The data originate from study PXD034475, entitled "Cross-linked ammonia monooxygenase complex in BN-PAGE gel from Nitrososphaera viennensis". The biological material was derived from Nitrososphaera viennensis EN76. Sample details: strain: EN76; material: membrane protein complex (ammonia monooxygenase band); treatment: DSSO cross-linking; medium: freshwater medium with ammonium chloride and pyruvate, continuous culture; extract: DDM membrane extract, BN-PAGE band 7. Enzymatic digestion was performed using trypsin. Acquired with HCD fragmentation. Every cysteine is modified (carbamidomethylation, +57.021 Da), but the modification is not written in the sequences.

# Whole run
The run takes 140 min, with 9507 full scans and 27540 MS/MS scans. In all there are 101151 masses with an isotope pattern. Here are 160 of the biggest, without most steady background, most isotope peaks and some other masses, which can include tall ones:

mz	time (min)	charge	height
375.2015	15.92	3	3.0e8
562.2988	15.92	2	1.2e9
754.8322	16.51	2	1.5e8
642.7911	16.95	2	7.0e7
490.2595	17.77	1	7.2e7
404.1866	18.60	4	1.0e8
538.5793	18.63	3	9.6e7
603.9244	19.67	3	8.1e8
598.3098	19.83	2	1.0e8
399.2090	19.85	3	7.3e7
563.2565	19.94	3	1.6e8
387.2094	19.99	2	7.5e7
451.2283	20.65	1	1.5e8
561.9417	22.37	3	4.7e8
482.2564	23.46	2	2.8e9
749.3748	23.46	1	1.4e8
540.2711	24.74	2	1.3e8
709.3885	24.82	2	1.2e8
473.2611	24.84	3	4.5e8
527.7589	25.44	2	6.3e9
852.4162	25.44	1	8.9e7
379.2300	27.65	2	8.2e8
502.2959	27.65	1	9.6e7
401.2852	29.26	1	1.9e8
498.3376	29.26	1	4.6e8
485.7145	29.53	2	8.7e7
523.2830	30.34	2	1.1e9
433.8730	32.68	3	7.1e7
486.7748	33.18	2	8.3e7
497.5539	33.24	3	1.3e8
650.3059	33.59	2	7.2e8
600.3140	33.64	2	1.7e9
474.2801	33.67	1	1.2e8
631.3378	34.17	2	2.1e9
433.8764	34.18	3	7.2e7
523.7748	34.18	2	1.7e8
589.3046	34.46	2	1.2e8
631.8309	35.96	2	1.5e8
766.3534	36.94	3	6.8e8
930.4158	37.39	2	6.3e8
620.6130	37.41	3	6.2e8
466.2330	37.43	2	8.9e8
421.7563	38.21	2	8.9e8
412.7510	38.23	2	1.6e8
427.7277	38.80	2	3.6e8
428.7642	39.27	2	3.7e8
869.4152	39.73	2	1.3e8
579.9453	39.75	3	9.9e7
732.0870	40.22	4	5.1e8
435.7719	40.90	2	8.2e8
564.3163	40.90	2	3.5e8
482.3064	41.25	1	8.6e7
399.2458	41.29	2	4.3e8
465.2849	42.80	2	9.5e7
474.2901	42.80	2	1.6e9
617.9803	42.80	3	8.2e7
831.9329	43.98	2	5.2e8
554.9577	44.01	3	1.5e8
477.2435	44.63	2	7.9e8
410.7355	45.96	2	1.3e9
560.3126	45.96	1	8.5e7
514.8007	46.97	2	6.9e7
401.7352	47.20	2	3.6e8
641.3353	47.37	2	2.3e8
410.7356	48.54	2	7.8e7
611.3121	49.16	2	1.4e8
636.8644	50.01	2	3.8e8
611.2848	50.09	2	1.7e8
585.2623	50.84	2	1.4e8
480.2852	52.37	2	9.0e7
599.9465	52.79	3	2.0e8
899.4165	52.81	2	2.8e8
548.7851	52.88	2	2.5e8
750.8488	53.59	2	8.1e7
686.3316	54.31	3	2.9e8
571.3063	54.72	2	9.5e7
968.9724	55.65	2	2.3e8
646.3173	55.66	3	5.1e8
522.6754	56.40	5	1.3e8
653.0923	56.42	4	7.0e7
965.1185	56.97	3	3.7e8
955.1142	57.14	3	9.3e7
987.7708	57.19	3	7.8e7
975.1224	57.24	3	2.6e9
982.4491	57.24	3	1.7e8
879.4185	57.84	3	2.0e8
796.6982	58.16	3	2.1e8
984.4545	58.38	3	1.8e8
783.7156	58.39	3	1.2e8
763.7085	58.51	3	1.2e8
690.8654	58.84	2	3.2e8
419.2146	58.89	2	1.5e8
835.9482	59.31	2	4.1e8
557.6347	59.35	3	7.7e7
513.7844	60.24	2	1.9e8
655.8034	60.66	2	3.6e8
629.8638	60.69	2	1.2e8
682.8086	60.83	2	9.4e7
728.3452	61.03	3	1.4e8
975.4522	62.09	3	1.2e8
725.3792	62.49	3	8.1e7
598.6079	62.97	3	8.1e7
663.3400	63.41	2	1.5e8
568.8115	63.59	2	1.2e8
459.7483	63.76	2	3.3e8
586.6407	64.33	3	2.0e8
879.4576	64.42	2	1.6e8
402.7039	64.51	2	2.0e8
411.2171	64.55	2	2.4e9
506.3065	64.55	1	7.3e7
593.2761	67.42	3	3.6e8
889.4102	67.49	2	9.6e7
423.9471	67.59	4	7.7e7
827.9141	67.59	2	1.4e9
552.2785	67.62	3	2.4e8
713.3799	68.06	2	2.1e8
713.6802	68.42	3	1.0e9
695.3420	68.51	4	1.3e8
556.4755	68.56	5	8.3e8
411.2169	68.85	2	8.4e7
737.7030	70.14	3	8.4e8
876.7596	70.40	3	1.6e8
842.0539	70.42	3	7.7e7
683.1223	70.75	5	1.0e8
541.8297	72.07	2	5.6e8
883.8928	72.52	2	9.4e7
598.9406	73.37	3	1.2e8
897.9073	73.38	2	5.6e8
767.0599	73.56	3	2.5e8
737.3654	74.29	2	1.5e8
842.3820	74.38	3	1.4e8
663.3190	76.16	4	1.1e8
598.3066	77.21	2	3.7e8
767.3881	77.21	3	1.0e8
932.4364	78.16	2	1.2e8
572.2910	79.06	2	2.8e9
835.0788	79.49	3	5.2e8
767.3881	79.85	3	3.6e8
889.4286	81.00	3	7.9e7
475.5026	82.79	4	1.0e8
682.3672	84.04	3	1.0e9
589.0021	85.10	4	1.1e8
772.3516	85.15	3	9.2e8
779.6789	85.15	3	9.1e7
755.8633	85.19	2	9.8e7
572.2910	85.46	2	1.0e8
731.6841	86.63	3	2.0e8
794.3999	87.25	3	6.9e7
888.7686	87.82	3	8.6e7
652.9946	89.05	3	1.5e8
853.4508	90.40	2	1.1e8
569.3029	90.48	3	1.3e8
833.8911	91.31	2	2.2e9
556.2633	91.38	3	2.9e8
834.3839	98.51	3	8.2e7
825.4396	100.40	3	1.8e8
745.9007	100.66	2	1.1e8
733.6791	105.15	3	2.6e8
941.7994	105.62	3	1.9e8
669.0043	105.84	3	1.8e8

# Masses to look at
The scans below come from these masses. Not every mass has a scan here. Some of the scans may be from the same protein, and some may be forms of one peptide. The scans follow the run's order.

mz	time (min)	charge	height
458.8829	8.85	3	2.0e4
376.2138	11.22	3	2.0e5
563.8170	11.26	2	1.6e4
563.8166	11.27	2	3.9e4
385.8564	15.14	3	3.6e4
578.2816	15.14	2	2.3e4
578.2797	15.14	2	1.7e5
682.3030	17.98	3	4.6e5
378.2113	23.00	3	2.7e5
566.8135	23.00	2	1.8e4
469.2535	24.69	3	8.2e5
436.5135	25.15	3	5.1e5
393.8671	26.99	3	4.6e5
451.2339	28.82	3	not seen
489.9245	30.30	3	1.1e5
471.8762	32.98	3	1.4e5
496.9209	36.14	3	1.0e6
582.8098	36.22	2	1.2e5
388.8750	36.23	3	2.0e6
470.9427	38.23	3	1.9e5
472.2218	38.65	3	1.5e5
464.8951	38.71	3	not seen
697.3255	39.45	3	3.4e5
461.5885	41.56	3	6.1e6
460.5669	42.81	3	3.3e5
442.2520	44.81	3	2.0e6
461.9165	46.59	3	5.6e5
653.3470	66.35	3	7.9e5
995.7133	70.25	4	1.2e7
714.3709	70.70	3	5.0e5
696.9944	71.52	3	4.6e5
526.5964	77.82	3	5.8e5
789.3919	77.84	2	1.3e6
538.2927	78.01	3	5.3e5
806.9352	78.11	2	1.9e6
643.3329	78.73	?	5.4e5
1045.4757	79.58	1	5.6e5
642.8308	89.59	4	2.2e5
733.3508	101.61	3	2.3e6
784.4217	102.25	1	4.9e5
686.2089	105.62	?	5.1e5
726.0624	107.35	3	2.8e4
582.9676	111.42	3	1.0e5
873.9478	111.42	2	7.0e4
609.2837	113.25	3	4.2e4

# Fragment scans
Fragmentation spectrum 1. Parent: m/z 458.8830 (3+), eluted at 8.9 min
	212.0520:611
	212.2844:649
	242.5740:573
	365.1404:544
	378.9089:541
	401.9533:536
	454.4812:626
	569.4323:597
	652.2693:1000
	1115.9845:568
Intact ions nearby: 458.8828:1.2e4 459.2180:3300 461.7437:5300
Fragment ions: -
Hits: no confident match

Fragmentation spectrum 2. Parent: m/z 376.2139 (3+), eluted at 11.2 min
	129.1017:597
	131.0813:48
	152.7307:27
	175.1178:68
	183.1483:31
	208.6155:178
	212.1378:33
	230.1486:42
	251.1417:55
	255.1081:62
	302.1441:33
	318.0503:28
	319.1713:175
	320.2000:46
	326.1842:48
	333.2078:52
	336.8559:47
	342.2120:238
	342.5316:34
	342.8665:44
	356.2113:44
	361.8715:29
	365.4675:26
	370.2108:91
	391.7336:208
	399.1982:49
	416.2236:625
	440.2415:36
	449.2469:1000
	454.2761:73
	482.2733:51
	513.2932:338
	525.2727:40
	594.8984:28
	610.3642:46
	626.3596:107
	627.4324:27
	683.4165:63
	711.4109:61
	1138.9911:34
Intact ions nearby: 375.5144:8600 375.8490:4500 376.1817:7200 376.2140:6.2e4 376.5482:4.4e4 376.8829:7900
Fragment ions: 175.1178: y1, 208.6155: y4++, 212.1378: b2-H2O, 230.1486: b2, 251.1417: b4++, 302.1441: y3-NH3, 319.1713: y3, 342.5316: y9+++, 356.2113: b6++, 370.2108: p-H2O+++, 391.7336: y7++, 399.1982: y4-NH3, 416.2236: y4, 440.2415: y8-H2O++, 449.2469: y8++, 482.2733: internal DRPI, 513.2932: y9++, 626.3596: y6, 683.4165: a6, 711.4109: b6
Hits: {"TKDRPIPSGR": "high"}

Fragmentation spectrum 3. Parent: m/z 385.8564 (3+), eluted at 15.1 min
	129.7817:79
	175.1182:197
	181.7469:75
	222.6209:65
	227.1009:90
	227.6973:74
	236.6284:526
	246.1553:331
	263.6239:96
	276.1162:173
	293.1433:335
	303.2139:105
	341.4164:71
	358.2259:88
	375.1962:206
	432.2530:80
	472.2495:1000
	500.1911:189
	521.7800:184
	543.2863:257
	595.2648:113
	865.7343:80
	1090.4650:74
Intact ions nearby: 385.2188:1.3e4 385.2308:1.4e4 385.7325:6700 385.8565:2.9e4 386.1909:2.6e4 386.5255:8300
Fragment ions: 175.1182: y1, 227.1009: internal PE, 236.6284: y4++, 246.1553: y2, 375.1962: y3, 472.2495: y4, 500.1911: b4, 543.2863: y5, 595.2648: b5-H2O
Hits: {"NM(ox)HTIAPEAR": "high"}

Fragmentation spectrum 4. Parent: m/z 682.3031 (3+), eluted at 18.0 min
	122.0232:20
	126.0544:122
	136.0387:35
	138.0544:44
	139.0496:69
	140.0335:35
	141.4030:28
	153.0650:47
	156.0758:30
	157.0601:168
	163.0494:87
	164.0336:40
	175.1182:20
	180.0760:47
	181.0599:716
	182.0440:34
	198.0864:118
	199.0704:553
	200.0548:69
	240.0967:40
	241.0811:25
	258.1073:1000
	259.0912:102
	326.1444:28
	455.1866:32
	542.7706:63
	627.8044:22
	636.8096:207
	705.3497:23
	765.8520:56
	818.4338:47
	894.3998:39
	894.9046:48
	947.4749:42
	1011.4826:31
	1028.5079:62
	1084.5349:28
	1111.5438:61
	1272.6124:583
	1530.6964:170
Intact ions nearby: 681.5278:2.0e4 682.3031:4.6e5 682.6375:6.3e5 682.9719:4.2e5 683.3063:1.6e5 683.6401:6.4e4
Fragment ions: 175.1182: y1, 240.0967: b2-H2O, 241.0811: b2-NH3, 258.1073: b2, 894.3998: y15++, 894.9046: y15++ 13C
Hits: {"QEEEMVFEGIPTGYEMR": "low"}

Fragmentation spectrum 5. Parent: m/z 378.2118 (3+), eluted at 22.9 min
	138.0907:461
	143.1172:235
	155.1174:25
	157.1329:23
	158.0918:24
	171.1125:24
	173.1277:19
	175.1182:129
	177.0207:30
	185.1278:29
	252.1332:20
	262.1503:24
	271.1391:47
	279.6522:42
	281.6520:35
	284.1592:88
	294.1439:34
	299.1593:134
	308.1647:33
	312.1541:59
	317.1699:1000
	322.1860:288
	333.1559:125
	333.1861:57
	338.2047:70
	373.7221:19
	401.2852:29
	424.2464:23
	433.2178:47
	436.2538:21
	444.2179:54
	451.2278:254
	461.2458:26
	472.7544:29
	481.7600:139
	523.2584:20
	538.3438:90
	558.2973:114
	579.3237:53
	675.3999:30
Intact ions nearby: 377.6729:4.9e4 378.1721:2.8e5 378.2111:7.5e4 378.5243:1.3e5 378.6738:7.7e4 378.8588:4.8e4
Fragment ions: 143.1172: a2, 158.0918: y1-NH3, 171.1125: b2, 175.1182: y1, 338.2047: y5++, 373.7221: y6++, 401.2852: y3, 424.2464: y7++, 472.7544: y8-H2O++, 481.7600: y8++, 538.3438: y4, 675.3999: y5
Hits: {"GIDTAHHLIR": "high"}

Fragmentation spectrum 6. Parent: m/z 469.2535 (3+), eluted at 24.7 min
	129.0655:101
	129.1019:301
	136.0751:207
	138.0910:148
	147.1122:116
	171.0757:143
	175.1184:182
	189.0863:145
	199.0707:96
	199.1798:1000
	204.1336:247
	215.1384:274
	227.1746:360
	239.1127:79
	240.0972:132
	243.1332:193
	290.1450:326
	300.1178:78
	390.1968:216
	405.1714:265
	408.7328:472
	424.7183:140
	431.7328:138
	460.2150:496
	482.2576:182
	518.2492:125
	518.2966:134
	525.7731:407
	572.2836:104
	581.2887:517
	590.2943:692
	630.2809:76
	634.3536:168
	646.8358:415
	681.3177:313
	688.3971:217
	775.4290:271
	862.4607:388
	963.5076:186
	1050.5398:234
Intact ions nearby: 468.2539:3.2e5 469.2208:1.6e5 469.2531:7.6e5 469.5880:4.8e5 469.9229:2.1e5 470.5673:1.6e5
Fragment ions: 129.1019: y1-H2O, 147.1122: y1, 171.0757: internal ST-H2O, 189.0863: internal ST, 199.1798: a2, 204.1336: y2, 215.1384: internal LE-CO, 227.1746: b2, 243.1332: internal LE, 390.1968: y4, 431.7328: y9++, 482.2576: y10++, 518.2966: y5, 525.7731: y11++, 581.2887: y12-H2O++, 590.2943: y12++, 646.8358: y13++, 688.3971: y7, 775.4290: y8, 862.4607: y9, 963.5076: y10, 1050.5398: y11
Hits: {"ILESTSSGLKGEGK": "high"}

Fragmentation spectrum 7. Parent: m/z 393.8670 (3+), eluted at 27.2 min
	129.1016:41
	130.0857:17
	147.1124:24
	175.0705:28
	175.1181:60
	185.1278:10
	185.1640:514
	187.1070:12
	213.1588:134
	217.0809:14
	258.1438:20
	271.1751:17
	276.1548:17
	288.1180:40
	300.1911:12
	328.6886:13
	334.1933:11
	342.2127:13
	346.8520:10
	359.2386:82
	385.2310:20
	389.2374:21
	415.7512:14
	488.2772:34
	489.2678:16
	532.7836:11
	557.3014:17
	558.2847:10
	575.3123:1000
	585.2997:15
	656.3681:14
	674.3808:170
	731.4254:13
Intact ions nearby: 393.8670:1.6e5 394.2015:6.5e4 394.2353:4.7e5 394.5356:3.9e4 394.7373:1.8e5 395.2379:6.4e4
Fragment ions: 129.1016: y1-H2O, 130.0857: y1-NH3, 147.1124: y1, 175.0705: a2, 258.1438: y2-H2O, 276.1548: y2, 300.1911: y5-NH3++, 389.2374: y3, 415.7512: y7++, 489.2678: y8++, 532.7836: y9++, 731.4254: y6
Hits: {"DSM(ox)VDKVIEK": "fairly high"}

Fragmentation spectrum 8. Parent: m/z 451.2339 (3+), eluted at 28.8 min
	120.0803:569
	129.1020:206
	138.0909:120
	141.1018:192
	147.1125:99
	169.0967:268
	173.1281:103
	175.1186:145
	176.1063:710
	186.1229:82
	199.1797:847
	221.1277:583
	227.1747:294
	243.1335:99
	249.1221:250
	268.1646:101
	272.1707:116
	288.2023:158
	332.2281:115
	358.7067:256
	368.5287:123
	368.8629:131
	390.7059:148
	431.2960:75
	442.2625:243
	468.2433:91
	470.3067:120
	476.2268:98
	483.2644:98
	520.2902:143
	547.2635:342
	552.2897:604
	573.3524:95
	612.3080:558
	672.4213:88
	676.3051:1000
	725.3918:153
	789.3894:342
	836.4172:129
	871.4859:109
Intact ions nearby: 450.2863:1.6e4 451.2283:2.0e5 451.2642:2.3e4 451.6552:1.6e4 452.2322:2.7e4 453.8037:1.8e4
Fragment ions: 120.0803: immonium F, 129.1020: y1-H2O, 147.1125: y1, 221.1277: a2, 249.1221: b2, 268.1646: internal PAV, 332.2281: y3, 368.5287: y10+++, 368.8629: y10+++ 13C, 431.2960: y4, 468.2433: y8++, 520.2902: y10-CH4SO++, 552.2897: y10++, 836.4172: y7, 871.4859: y8-CH4SO
Hits: {"FTPAVM(ox)EEVGKK": "high"}

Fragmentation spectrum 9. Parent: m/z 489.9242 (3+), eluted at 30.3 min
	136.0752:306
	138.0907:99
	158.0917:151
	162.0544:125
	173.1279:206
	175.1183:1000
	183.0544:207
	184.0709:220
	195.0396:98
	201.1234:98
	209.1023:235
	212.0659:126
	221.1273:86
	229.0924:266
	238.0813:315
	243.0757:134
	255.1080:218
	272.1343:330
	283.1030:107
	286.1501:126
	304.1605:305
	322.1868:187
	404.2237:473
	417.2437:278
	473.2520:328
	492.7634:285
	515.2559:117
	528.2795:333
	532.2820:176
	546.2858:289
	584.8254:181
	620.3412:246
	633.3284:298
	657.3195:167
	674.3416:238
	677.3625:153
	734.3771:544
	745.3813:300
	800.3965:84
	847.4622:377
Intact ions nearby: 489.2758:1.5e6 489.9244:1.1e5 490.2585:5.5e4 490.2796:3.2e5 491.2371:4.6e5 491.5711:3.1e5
Fragment ions: 158.0917: y1-NH3, 175.1183: y1, 209.1023: internal AH, 212.0659: b2-NH3, 229.0924: b2, 272.1343: a3, 283.1030: b3-NH3, 322.1868: internal LAH, 404.2237: y4, 492.7634: y9++, 515.2559: y5-NH3, 528.2795: y10++, 532.2820: y5, 584.8254: y11++, 620.3412: y12++, 633.3284: y6, 677.3625: y13++, 734.3771: y7, 847.4622: y8
Hits: {"NNALAHITTQGATR": "high"}

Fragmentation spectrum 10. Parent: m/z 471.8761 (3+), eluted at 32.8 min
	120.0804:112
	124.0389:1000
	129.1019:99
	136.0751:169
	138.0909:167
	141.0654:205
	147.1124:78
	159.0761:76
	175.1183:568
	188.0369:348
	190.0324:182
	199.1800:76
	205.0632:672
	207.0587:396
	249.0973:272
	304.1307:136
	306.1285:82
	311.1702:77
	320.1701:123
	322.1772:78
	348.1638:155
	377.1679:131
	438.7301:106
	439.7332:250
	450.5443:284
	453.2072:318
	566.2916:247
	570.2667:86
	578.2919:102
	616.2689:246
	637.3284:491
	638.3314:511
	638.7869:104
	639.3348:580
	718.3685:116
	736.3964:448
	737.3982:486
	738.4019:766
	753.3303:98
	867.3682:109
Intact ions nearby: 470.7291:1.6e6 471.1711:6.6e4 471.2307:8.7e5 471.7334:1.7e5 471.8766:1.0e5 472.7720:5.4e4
Fragment ions: 136.0751: immonium Y, 141.0654: b2-CH4SO, 175.1183: y1, 205.0632: b2, 377.1679: y5++, 450.5443: p-CH4SO+++, 453.2072: y3, 616.2689: y4, 753.3303: y5, 867.3682: y6
Hits: {"M(ox)GASALNHYYDR": "high"}

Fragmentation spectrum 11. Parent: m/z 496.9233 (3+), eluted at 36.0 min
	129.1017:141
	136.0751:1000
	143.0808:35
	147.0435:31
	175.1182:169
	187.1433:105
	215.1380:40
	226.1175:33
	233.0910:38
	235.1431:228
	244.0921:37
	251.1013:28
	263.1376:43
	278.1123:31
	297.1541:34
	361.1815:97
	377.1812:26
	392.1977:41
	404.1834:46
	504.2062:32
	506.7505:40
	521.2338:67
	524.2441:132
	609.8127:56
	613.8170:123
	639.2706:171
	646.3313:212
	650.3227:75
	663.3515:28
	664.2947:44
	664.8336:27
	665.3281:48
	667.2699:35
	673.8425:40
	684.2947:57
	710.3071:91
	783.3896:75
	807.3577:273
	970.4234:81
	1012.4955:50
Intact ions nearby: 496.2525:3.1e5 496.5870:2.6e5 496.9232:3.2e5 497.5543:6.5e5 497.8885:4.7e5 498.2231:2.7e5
Fragment ions: 136.0751: immonium Y, 175.1182: y1, 187.1433: internal TI-CO, 215.1380: internal TI, 235.1431: a2, 263.1376: b2, 392.1977: y6++, 506.7505: y8++, 613.8170: y10++, 646.3313: y5, 663.3515: y11++, 783.3896: y6, 1012.4955: y8
Hits: {"YVTITQHPTCIR": "high"}
Probably co-isolated: YNDKYPADYADR/3 at m/z 497.55, with 278.1123: b2, 361.1815: y3, 521.2338: b4, 524.2441: y4, 639.2706: y5, 684.2947: b5, 710.3071: y6, 807.3577: y7, 970.4234: y8

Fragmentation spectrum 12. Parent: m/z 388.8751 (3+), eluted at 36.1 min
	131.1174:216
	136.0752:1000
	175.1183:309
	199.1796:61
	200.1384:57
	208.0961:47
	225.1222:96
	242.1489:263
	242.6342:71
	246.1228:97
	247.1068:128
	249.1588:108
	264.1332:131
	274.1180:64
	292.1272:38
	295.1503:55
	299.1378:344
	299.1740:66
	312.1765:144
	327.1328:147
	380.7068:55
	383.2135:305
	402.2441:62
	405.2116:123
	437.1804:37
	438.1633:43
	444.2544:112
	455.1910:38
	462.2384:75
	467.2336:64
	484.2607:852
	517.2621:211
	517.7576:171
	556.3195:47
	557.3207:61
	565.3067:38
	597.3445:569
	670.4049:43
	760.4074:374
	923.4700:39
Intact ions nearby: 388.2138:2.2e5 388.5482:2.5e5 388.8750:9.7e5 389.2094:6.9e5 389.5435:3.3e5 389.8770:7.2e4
Fragment ions: 136.0752: immonium Y, 175.1183: y1, 225.1222: b2-NH3, 242.1489: b2, 242.6342: y4++, 264.1332: internal QY-CO, 292.1272: internal QY, 295.1503: y2-NH3, 299.1378: internal YY-CO, 299.1740: y5++, 312.1765: y2, 327.1328: internal YY, 380.7068: y6++, 383.2135: y3, 405.2116: b3, 455.1910: internal QYY, 462.2384: y7++, 467.2336: y4-NH3, 484.2607: y4, 517.2621: y8-H2O++, 517.7576: y8-NH3++, 597.3445: y5, 760.4074: y6, 923.4700: y7
Hits: {"IQYYITAHR": "high"}

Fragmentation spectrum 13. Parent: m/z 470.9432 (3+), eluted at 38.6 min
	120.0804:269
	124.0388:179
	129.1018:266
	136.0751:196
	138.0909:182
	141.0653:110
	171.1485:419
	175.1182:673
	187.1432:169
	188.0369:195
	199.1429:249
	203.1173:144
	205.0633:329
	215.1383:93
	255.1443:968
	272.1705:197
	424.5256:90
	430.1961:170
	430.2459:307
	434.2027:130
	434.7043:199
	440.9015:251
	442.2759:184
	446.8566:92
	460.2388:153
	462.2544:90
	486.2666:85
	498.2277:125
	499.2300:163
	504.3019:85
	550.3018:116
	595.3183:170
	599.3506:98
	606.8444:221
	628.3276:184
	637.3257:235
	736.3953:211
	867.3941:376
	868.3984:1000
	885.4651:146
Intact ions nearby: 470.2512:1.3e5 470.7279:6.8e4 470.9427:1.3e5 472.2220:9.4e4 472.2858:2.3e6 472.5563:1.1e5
Fragment ions: 129.1018: y1-H2O, 171.1485: a2, 199.1429: b2, 460.2388: y4, 550.3018: y10++, 606.8444: y11++, 628.3276: y6, 885.4651: y8
Hits: {"VVITIKEPAPSEK": "fairly high"}

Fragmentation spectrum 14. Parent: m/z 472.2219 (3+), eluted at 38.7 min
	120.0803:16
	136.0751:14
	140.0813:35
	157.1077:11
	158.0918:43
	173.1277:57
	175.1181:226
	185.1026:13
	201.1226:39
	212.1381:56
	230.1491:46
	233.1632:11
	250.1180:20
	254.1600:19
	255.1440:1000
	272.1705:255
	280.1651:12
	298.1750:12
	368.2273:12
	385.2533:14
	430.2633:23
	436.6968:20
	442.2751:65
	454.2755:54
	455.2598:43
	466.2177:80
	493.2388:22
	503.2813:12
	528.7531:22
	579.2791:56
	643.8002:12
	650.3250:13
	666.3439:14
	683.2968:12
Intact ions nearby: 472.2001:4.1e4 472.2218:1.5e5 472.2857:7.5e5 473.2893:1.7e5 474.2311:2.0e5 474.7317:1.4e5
Fragment ions: 136.0751: immonium Y, 157.1077: y1-H2O, 158.0918: y1-NH3, 175.1181: y1, 436.6968: y7++, 466.2177: p-H2O+++, 493.2388: y8++, 528.7531: y9++, 579.2791: y10++, 643.8002: y11++, 650.3250: y5
Hits: {"QETAIAEPQSYR and a sodium ion in place of a proton (+21.982 Da), position not fixed by the fragments": "fairly high"}

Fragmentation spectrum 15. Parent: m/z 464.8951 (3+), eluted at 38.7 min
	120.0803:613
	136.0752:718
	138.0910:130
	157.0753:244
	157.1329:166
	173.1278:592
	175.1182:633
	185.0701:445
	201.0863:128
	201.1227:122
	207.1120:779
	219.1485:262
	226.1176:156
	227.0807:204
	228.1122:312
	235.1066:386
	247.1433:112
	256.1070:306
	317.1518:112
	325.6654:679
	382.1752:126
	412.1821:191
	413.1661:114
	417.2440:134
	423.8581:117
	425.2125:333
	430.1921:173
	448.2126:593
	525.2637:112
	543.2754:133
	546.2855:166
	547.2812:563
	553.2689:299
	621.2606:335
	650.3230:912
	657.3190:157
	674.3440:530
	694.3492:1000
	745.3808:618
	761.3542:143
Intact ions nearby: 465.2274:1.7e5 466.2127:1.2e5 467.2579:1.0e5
Fragment ions: 136.0752: immonium Y, 175.1182: y1, 317.1518: y5-NH3++, 325.6654: y5++, 412.1821: b4-H2O, 413.1661: b4-NH3, 425.2125: y3, 430.1921: b4, 525.2637: b5-H2O, 543.2754: b5, 553.2689: y4, 650.3230: y5, 761.3542: y6-H2O
Hits: {"QETAIAEPQSYR": "high"}

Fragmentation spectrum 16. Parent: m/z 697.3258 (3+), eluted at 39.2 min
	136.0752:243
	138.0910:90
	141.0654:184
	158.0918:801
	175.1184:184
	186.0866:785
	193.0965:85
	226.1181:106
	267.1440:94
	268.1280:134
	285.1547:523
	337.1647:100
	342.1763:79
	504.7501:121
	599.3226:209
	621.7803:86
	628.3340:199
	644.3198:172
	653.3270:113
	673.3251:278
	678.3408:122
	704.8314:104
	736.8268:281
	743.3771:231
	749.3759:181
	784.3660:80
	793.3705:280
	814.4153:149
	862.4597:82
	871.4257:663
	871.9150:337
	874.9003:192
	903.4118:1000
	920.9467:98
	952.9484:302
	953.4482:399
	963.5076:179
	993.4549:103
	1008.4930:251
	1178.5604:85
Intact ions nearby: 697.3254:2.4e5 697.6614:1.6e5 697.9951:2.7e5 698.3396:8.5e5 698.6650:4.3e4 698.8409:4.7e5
Fragment ions: 136.0752: immonium Y, 158.0918: a2, 175.1184: y1, 186.0866: b2, 226.1181: internal PQ, 267.1440: b3-H2O, 268.1280: b3-NH3, 285.1547: b3, 342.1763: b4, 504.7501: y10++, 599.3226: y5, 621.7803: y12++, 704.8314: y14-CH4SO++, 736.8268: y14++, 743.3771: y7, 784.3660: y15-H2O++, 793.3705: y15++, 814.4153: y8, 874.9003: y16++, 903.4118: y17++, 920.9467: y18-CH4SO++, 952.9484: y18++, 953.4482: y18++ 13C, 1008.4930: y10, 1178.5604: y12-CH4SO
Hits: {"NAVGYLTESM(ox)HGAGSPQAQR": "high"}

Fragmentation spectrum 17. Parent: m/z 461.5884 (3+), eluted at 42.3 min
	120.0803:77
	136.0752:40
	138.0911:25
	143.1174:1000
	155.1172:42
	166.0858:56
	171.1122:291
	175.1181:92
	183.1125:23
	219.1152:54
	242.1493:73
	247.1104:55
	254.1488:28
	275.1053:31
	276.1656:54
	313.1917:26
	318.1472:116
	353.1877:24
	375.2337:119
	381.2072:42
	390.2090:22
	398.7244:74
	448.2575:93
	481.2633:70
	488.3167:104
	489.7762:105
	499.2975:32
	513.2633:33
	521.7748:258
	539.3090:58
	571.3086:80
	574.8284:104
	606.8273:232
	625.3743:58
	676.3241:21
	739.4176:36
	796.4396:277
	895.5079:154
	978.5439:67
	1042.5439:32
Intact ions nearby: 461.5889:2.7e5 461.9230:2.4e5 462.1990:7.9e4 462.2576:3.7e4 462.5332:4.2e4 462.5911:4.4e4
Fragment ions: 143.1174: a2, 171.1122: b2, 175.1181: y1, 219.1152: internal VM(ox)-CO, 242.1493: b3, 247.1104: internal VM(ox), 276.1656: y2, 313.1917: y5++, 318.1472: internal AVM(ox), 375.2337: y3, 381.2072: y10+++, 390.2090: y7-NH3++, 398.7244: y7++, 448.2575: y8++, 488.3167: y4, 489.7762: y9-CH4SO++, 513.2633: y9-NH3++, 521.7748: y9++, 539.3090: y10-CH4SO++, 571.3086: y10++, 574.8284: y11-CH4SO++, 606.8273: y11++, 625.3743: y5, 739.4176: y6, 796.4396: y7, 895.5079: y8, 978.5439: y9-CH4SO, 1042.5439: y9
Hits: {"GIAVM(ox)VGNHIVTR": "high"}

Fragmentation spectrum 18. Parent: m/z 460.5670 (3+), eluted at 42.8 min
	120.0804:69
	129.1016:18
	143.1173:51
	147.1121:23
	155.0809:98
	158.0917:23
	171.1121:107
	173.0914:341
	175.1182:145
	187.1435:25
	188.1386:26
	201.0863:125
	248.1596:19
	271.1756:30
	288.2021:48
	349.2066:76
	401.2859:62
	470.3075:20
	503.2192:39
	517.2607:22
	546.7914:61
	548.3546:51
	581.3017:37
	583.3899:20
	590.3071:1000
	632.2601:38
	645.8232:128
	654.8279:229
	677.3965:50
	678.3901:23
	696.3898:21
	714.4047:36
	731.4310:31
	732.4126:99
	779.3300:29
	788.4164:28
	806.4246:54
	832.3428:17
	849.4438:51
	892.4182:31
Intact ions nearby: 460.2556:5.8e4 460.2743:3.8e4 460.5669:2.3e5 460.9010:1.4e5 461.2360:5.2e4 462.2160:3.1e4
Fragment ions: 120.0804: immonium F, 158.0917: y1-NH3, 173.0914: a2, 175.1182: y1, 201.0863: b2, 271.1756: y2-NH3, 288.2021: y2, 401.2859: y3, 546.7914: y9++, 548.3546: y4, 581.3017: y10-H2O++, 590.3071: y10++, 645.8232: y11-H2O++, 654.8279: y11++, 677.3965: y5, 832.3428: b8, 849.4438: y7
Hits: {"AESSRGDEFLLR": "high"}

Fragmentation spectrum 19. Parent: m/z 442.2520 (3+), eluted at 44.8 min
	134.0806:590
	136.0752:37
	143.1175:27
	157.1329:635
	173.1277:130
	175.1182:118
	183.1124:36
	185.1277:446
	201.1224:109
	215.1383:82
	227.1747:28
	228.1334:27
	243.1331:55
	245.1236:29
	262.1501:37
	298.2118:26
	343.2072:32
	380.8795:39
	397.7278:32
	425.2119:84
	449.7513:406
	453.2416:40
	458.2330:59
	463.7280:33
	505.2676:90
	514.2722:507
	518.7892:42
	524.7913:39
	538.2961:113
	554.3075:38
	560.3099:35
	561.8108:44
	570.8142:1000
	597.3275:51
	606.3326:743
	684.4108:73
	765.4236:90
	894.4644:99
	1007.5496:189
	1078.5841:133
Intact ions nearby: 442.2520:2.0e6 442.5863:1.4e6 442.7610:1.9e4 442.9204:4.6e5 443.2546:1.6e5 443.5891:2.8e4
Fragment ions: -
Hits: no confident match

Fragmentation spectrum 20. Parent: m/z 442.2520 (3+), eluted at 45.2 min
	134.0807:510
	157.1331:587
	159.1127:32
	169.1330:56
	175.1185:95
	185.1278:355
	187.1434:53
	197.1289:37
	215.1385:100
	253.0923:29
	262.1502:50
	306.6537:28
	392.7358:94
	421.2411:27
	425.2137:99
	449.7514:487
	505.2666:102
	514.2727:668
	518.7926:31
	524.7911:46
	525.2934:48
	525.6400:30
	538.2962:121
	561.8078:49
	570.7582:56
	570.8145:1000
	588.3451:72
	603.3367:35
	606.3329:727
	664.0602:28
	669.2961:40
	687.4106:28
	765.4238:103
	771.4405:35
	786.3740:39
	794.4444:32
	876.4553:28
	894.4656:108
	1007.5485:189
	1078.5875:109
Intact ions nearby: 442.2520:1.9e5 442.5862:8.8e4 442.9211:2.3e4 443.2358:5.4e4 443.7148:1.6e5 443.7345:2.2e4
Fragment ions: -
Hits: none found

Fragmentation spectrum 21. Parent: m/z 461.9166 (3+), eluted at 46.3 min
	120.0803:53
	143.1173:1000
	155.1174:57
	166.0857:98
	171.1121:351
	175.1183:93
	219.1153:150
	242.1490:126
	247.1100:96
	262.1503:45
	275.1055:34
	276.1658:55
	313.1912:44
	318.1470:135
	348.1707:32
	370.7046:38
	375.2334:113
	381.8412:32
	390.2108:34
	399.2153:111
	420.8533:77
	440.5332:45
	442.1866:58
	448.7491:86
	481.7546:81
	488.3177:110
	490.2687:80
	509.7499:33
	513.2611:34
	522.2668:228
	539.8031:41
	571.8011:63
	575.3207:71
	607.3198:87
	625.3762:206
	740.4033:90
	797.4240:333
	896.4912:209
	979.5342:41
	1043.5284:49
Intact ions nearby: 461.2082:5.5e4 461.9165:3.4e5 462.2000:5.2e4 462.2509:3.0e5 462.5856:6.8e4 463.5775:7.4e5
Relative to scan 17, the neutral mass is about 0.98 Da heavier. Recurring here: that scan's b2, b3, y1, y2, y3, y4, y5 and y5++. Moved by the same mass, divided by the ion's charge: that scan's y6 to 740.4033, y7 to 797.4240, y7++ to 399.2153, y8 to 896.4912, y8++ to 448.7491.
Fragment ions: 143.1173: a2, 171.1121: b2, 175.1183: y1, 219.1153: internal VM(ox)-CO, 242.1490: b3, 247.1100: internal VM(ox), 276.1658: y2, 313.1912: y5++, 318.1470: internal AVM(ox), 370.7046: y6++, 375.2334: y3, 390.2108: y7-H2O++, 399.2153: y7++, 448.7491: y8++, 488.3177: y4, 490.2687: y9-CH4SO++, 513.2611: y9-H2O++, 522.2668: y9++, 539.8031: y10-CH4SO++, 571.8011: y10++, 575.3207: y11-CH4SO++, 607.3198: y11++, 625.3762: y5, 740.4033: y6, 797.4240: y7, 896.4912: y8, 979.5342: y9-CH4SO, 1043.5284: y9
Hits: {"GIAVM(ox)VGN(deam)HIVTR": "high"}

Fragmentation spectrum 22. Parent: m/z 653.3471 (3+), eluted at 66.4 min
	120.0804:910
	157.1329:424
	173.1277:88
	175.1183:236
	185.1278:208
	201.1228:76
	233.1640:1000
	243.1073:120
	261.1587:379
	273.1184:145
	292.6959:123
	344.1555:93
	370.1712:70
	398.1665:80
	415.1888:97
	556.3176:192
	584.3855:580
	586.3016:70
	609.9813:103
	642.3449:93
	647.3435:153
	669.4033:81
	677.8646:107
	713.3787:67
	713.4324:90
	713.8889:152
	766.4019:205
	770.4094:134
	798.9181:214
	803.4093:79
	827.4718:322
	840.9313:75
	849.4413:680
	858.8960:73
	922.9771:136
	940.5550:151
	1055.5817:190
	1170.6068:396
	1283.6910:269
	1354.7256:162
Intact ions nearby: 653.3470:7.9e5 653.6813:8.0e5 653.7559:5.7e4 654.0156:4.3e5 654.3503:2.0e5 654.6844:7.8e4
Fragment ions: 120.0804: immonium F, 157.1329: internal AL-CO, 175.1183: y1, 185.1278: internal AL, 233.1640: a2, 243.1073: internal GNA, 261.1587: b2, 273.1184: internal TGN, 292.6959: y5++, 344.1555: internal TGNA, 584.3855: y5, 586.3016: b6-H2O, 642.3449: y11++, 647.3435: p-H2O+++, 677.8646: y12++, 713.3787: y13++, 713.4324: y6, 770.4094: y14++, 798.9181: y15++, 827.4718: y7, 840.9313: y16-NH3++, 849.4413: y16++, 922.9771: y17++, 940.5550: y8, 1055.5817: y9, 1170.6068: y10, 1283.6910: y11, 1354.7256: y12
Hits: {"LFTGNAALDDLNEPALKR": "high"}

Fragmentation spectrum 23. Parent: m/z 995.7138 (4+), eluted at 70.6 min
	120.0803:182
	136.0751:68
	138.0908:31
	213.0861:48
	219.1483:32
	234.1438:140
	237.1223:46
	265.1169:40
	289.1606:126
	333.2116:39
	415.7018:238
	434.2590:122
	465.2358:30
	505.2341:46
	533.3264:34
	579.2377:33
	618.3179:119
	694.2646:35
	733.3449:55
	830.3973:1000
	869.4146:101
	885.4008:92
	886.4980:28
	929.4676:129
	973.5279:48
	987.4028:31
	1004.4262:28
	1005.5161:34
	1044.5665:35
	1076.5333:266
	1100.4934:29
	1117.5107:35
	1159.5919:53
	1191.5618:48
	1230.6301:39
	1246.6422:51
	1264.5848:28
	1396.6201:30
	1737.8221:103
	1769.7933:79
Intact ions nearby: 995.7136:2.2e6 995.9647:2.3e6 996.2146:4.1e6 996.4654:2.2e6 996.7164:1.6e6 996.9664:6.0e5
Fragment ions: -
Hits: not identified

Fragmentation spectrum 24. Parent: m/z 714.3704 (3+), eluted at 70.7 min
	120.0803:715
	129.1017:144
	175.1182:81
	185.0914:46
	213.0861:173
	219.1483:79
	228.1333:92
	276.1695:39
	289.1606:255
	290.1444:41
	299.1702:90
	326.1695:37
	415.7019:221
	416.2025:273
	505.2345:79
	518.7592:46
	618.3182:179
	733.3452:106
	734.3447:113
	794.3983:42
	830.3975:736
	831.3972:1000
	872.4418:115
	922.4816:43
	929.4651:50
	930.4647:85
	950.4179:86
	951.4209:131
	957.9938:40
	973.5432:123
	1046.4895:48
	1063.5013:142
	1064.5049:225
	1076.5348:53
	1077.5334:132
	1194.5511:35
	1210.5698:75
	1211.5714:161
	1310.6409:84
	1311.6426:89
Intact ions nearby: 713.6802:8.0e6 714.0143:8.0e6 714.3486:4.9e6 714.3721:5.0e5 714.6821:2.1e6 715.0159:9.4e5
Fragment ions: 120.0803: immonium F, 175.1182: y1, 228.1333: b2, 299.1702: b3, 794.3983: y15++, 872.4418: y17++, 930.4647: b10, 973.5432: y9
Hits: {"INAVGVFDGGTHPFVGPVTTR": "fairly high"}
Probably co-isolated: FKETGDNTGIFVPDITDNR/3 at m/z 713.68, with 276.1695: b2, 289.1606: y2, 505.2345: y4, 618.3182: y5, 733.3452: y6, 830.3975: y7, 929.4651: y8, 950.4179: b9, 1063.5013: b10, 1076.5348: y9, 1210.5698: b11

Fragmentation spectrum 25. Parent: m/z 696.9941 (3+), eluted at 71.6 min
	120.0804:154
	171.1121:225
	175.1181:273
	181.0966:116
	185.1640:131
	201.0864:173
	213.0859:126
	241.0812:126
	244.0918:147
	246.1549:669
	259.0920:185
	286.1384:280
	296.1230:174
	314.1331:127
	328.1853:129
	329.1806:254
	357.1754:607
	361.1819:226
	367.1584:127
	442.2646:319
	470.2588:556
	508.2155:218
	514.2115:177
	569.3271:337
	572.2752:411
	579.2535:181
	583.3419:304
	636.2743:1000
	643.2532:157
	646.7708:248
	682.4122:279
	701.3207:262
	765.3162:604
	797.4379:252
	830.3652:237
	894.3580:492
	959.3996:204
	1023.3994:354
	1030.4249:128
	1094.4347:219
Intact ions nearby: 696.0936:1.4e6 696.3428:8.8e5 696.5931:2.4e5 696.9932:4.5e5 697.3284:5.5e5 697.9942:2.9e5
Fragment ions: 171.1121: b2, 175.1181: y1, 181.0966: y3++, 201.0864: internal AE, 213.0859: internal DP, 241.0812: internal EE-H2O, 244.0918: internal GDA, 246.1549: y2, 259.0920: internal EE, 286.1384: b3, 296.1230: internal DPT-H2O, 314.1331: internal DPT, 328.1853: internal LVD, 329.1806: a4, 357.1754: b4, 361.1819: y3, 442.2646: a5, 470.2588: b5, 508.2155: y4, 572.2752: y6-CH4SO, 579.2535: y5, 583.3419: b6, 636.2743: y6, 646.7708: y12++, 682.4122: b7, 701.3207: y7-CH4SO, 765.3162: y7, 797.4379: b8, 830.3652: y8-CH4SO, 894.3580: y8, 959.3996: y9-CH4SO, 1023.3994: y9, 1094.4347: y10
Hits: {"IGDAILVDPTAEEEGAM(ox)DAR": "high"}

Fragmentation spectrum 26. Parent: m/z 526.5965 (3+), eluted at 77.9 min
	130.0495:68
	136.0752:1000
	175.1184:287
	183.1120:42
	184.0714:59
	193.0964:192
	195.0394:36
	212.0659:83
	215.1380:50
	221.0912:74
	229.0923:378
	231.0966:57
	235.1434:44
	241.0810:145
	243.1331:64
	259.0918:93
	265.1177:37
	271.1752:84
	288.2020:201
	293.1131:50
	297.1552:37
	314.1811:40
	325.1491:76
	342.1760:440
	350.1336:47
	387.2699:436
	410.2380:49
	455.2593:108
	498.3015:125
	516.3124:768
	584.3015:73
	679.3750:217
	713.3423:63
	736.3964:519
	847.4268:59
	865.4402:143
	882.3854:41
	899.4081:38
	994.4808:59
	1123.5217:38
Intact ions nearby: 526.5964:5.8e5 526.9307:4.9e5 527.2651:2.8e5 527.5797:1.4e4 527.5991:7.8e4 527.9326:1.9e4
Fragment ions: 136.0752: immonium Y, 175.1184: y1, 193.0964: internal GY-CO, 212.0659: b2-NH3, 215.1380: internal LE-CO, 221.0912: internal GY, 229.0923: b2, 231.0966: internal EE-CO, 241.0810: internal EE-H2O, 243.1331: internal LE, 259.0918: internal EE, 265.1177: internal YE-CO, 271.1752: y2-NH3, 288.2020: y2, 293.1131: internal YE, 314.1811: a3, 325.1491: b3-NH3, 342.1760: b3, 350.1336: internal EGY, 387.2699: y3, 455.2593: b4, 498.3015: y4-H2O, 516.3124: y4, 584.3015: b5, 679.3750: y5, 713.3423: b6, 736.3964: y6, 847.4268: y7-H2O, 865.4402: y7, 882.3854: b8-NH3, 899.4081: b8, 994.4808: y8, 1123.5217: y9
Hits: {"NNLLEEEGYEVLR": "high"}

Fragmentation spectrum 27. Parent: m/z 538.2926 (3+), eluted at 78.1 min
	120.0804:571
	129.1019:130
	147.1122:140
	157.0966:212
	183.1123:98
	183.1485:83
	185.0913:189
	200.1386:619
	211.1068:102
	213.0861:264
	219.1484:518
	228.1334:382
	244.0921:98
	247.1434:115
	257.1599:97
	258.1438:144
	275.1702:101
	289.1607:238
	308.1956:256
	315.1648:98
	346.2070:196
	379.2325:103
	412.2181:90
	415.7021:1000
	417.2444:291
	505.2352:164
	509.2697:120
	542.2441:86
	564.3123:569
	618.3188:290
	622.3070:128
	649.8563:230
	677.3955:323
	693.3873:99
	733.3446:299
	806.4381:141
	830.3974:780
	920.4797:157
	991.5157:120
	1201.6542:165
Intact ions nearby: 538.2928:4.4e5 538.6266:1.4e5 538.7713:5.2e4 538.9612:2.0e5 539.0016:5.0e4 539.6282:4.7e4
Fragment ions: 120.0804: immonium F, 129.1019: y1-H2O, 147.1122: y1, 157.0966: internal SP-CO, 185.0913: internal SP, 200.1386: a2, 211.1068: b2-NH3, 228.1334: b2, 244.0921: internal NE, 257.1599: y2-H2O, 258.1438: y2-NH3, 275.1702: y2, 308.1956: internal PPI, 315.1648: b3, 346.2070: y3, 379.2325: internal PPIA, 412.2181: b4, 417.2444: y4, 509.2697: b5, 564.3123: y5, 649.8563: y12++, 677.3955: y6, 693.3873: b7, 806.4381: y7, 920.4797: y8, 991.5157: y9, 1201.6542: y11
Hits: {"NLSPPIANELFAAQK": "high"}

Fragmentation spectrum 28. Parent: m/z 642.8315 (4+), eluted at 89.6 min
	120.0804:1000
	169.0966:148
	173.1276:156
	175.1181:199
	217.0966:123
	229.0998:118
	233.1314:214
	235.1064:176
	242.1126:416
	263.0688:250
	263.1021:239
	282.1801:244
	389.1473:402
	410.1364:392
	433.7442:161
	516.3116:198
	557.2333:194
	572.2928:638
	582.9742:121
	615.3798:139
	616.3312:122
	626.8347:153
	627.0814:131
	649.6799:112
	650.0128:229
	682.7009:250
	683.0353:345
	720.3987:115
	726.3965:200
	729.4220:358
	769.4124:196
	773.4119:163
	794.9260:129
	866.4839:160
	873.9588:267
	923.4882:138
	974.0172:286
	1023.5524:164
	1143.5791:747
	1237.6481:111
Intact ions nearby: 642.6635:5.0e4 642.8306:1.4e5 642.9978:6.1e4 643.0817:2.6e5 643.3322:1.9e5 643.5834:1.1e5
Fragment ions: 120.0804: immonium F, 175.1181: y1, 235.1064: a2, 263.0688: internal DM(ox), 263.1021: b2, 410.1364: b3, 433.7442: y7++, 516.3116: y4, 582.9742: y15+++, 615.3798: y5, 626.8347: p-CH4SO++++, 627.0814: p-CH4SO++++ 13C, 649.6799: y17+++, 650.0128: y17+++ 13C, 682.7009: y18+++, 683.0353: y18+++ 13C, 720.3987: y19+++, 726.3965: y12++, 729.4220: y6, 769.4124: y20+++, 794.9260: y13++, 866.4839: y7, 873.9588: y15++, 923.4882: y16++, 974.0172: y17++, 1023.5524: y18++, 1237.6481: y10
Hits: {"FDM(ox)IVTVSAHTLEELHNVVIER": "high"}

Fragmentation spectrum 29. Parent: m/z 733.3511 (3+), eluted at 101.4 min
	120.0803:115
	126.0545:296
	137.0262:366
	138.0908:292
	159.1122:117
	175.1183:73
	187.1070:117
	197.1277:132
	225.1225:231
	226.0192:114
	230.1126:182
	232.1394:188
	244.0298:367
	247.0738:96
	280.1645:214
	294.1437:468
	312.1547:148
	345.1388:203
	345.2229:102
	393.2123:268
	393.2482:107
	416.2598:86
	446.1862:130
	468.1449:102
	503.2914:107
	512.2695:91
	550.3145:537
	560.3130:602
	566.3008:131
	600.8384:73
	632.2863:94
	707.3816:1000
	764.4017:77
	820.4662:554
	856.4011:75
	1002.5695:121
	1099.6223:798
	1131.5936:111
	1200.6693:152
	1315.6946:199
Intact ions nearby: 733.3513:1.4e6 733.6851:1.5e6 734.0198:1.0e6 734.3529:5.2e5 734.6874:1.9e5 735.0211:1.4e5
Fragment ions: -
Hits: unknown

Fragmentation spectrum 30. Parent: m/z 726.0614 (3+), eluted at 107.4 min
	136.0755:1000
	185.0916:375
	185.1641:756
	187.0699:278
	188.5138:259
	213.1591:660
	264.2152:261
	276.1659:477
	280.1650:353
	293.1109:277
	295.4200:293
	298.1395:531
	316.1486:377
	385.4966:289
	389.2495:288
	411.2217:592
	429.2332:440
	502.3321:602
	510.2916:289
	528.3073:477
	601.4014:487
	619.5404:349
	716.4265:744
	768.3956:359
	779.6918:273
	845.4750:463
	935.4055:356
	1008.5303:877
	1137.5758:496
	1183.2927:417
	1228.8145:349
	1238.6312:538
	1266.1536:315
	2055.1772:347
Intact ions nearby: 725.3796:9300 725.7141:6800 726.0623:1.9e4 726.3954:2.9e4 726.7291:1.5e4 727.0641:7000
Fragment ions: 136.0755: immonium Y, 185.0916: internal PS, 185.1641: a2, 213.1591: b2, 276.1659: y2, 293.1109: internal EY, 298.1395: internal DTV-H2O, 316.1486: internal DTV, 389.2495: y3, 411.2217: b4-H2O, 429.2332: b4, 502.3321: y4, 510.2916: b5-H2O, 528.3073: b5, 601.4014: y5, 716.4265: y6, 768.3956: y13++, 845.4750: y7, 1008.5303: y8, 1137.5758: y9, 1238.6312: y10
Hits: {"VIDTVIPSLTEYEDVLITR": "high"}

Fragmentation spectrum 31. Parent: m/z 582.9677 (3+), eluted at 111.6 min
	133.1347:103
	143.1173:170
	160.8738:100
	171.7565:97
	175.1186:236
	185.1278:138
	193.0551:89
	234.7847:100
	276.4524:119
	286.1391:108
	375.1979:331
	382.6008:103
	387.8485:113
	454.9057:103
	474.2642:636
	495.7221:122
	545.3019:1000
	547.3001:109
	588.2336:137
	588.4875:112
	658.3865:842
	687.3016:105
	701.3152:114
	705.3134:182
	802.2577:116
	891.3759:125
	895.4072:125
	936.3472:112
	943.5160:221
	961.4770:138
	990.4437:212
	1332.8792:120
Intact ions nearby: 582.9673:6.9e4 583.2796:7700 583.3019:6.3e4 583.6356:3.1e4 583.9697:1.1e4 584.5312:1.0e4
Fragment ions: 175.1186: y1, 185.1278: internal LA, 286.1391: internal VDA, 375.1979: y3, 474.2642: y4, 545.3019: y5, 588.2336: b5-H2O, 658.3865: y6, 687.3016: b6-H2O, 705.3134: b6, 943.5160: y9, 990.4437: b9
Hits: {"ELSEM(ox)VVDAVLAVAER": "high"}

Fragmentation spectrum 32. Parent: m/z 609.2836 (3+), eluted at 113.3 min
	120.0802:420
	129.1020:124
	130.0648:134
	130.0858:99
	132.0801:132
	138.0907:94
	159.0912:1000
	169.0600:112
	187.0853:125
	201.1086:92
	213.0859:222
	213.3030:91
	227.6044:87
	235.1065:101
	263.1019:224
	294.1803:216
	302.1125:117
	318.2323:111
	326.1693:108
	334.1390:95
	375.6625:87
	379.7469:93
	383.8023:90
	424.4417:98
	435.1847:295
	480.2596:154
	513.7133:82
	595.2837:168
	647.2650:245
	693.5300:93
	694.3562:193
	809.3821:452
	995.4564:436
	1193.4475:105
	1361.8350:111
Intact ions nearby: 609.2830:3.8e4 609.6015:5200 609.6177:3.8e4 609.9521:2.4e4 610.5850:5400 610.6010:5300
Fragment ions: 120.0802: immonium F, 129.1020: y1-H2O, 130.0858: y1-NH3, 159.0912: immonium W, 213.0859: internal PD, 235.1065: a2, 263.1019: b2, 294.1803: y2, 302.1125: internal WD, 326.1693: internal PDI, 334.1390: b3, 435.1847: b4, 480.2596: y3, 595.2837: y4, 647.2650: b6, 694.3562: y5, 809.3821: y6, 995.4564: y7
Hits: {"FDATPDIAWDVDWFK": "high"}

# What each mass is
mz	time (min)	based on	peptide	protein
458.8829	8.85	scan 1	not assigned	-
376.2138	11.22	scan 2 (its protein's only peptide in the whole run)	TKDRPIPSGR	ctaB-2 (rests on one peptide)
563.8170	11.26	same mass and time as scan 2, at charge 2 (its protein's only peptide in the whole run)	TKDRPIPSGR	ctaB-2 (rests on one peptide)
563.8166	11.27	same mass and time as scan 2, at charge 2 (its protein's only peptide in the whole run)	TKDRPIPSGR	ctaB-2 (rests on one peptide)
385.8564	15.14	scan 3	NM(ox)HTIAPEAR	Uncharacterized protein (A0A060HUX3)
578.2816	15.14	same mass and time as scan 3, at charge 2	NM(ox)HTIAPEAR	Uncharacterized protein (A0A060HUX3)
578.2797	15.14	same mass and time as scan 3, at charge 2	NM(ox)HTIAPEAR	Uncharacterized protein (A0A060HUX3)
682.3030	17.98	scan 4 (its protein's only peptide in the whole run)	QEEEMVFEGIPTGYEMR (uncertain)	Putative magnesium transporter-C family protein (Modular protein) (A0A060HP21), if the peptide is right (rests on one peptide)
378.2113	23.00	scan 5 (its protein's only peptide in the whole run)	GIDTAHHLIR	Xylose isomerase domain-containing protein, TIM barrel (A0A060HSB1) (rests on one peptide)
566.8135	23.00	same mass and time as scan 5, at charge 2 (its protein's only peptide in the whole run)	GIDTAHHLIR	Xylose isomerase domain-containing protein, TIM barrel (A0A060HSB1) (rests on one peptide)
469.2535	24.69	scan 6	ILESTSSGLKGEGK	Nitrogen regulatory protein P-II (A0A060HQ70)
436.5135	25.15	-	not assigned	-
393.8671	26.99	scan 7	DSM(ox)VDKVIEK	Nitrogen regulatory protein P-II (A0A060HQ70)
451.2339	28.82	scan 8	FTPAVM(ox)EEVGKK	Acetyl-CoA synthetase (ADP-forming) (A0A060HJJ1)
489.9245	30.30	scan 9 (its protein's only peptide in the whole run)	NNALAHITTQGATR	ureD (rests on one peptide)
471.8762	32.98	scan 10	M(ox)GASALNHYYDR	ctaB-1
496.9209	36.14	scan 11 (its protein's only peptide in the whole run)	YVTITQHPTCIR	Hydantoinase/oxoprolinase (A0A060HPX4) (rests on one peptide)
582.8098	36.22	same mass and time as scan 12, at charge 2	IQYYITAHR	Uncharacterized protein (A0A060HJI1)
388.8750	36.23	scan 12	IQYYITAHR	Uncharacterized protein (A0A060HJI1)
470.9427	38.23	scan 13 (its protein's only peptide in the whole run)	VVITIKEPAPSEK	Uncharacterized protein (A0A060HJR8) (rests on one peptide)
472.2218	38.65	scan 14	QETAIAEPQSYR, carrying a sodium ion in place of a proton (+21.982 Da) at an undetermined site	Uncharacterized protein (A0A060HDC1)
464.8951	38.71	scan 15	QETAIAEPQSYR	Uncharacterized protein (A0A060HDC1)
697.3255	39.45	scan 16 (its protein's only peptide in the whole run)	NAVGYLTESM(ox)HGAGSPQAQR	4-hydroxybutyryl-CoA dehydratase (A0A060HL93) (rests on one peptide)
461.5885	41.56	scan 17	GIAVM(ox)VGNHIVTR	Uncharacterized protein (A0A060HDC1)
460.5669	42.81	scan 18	AESSRGDEFLLR	Uncharacterized protein (A0A060HDC1)
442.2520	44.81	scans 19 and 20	not assigned	-
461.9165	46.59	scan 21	GIAVM(ox)VGN(deam)HIVTR	Uncharacterized protein (A0A060HDC1)
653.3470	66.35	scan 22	LFTGNAALDDLNEPALKR	Uncharacterized protein (A0A060HDC1)
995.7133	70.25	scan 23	not assigned	-
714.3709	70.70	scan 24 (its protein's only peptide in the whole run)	INAVGVFDGGTHPFVGPVTTR	eIF-5A (rests on one peptide)
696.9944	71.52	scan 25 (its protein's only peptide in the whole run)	IGDAILVDPTAEEEGAM(ox)DAR	ecx2 (rests on one peptide)
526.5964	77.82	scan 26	NNLLEEEGYEVLR	Acetyl-CoA synthetase (ADP-forming) (A0A060HJJ1)
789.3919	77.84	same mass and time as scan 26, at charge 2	NNLLEEEGYEVLR	Acetyl-CoA synthetase (ADP-forming) (A0A060HJJ1)
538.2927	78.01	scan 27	NLSPPIANELFAAQK	Uncharacterized protein (A0A060HUX3)
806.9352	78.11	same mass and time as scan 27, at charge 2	NLSPPIANELFAAQK	Uncharacterized protein (A0A060HUX3)
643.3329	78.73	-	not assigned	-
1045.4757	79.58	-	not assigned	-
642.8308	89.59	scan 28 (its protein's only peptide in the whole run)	FDM(ox)IVTVSAHTLEELHNVVIER	Putative transcriptional regulator, AsnC family (A0A060HP53) (rests on one peptide)
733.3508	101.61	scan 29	not assigned	-
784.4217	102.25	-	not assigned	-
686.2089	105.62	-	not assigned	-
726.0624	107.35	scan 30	VIDTVIPSLTEYEDVLITR	Uncharacterized protein (A0A060HDC1)
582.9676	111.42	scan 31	ELSEM(ox)VVDAVLAVAER	ths4
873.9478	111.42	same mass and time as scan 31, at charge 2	ELSEM(ox)VVDAVLAVAER	ths4
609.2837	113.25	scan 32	FDATPDIAWDVDWFK	ctaB-1

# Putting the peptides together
- Scans 3 and 27: 2 peptides of Uncharacterized protein (NVIE_025910, A0A060HUX3). These scans cover residues 39-48 and 93-107 of its 188 residues.
- Scans 6 and 7: 2 peptides of Nitrogen regulatory protein P-II (NVIE_014550, A0A060HQ70). These scans cover residues 69-92 of its 114 residues.
- Scans 8 and 26: 2 peptides of Acetyl-CoA synthetase (ADP-forming) (NVIE_024650, A0A060HJJ1). These scans cover residues 77-88 and 485-497 of its 701 residues.
- Scans 10 and 32: 2 peptides of Protoheme IX farnesyltransferase (ctaB-1, A0A060HMV6). These scans cover residues 44-58 and 71-82 of its 311 residues.
- Scans 14, 15, 17, 18, 21, 22 and 30: 5 peptides of Uncharacterized protein (NVIE_005330, A0A060HDC1). These scans cover residues 143-160, 251-263, 311-329, 416-427 and 510-521 of its 565 residues.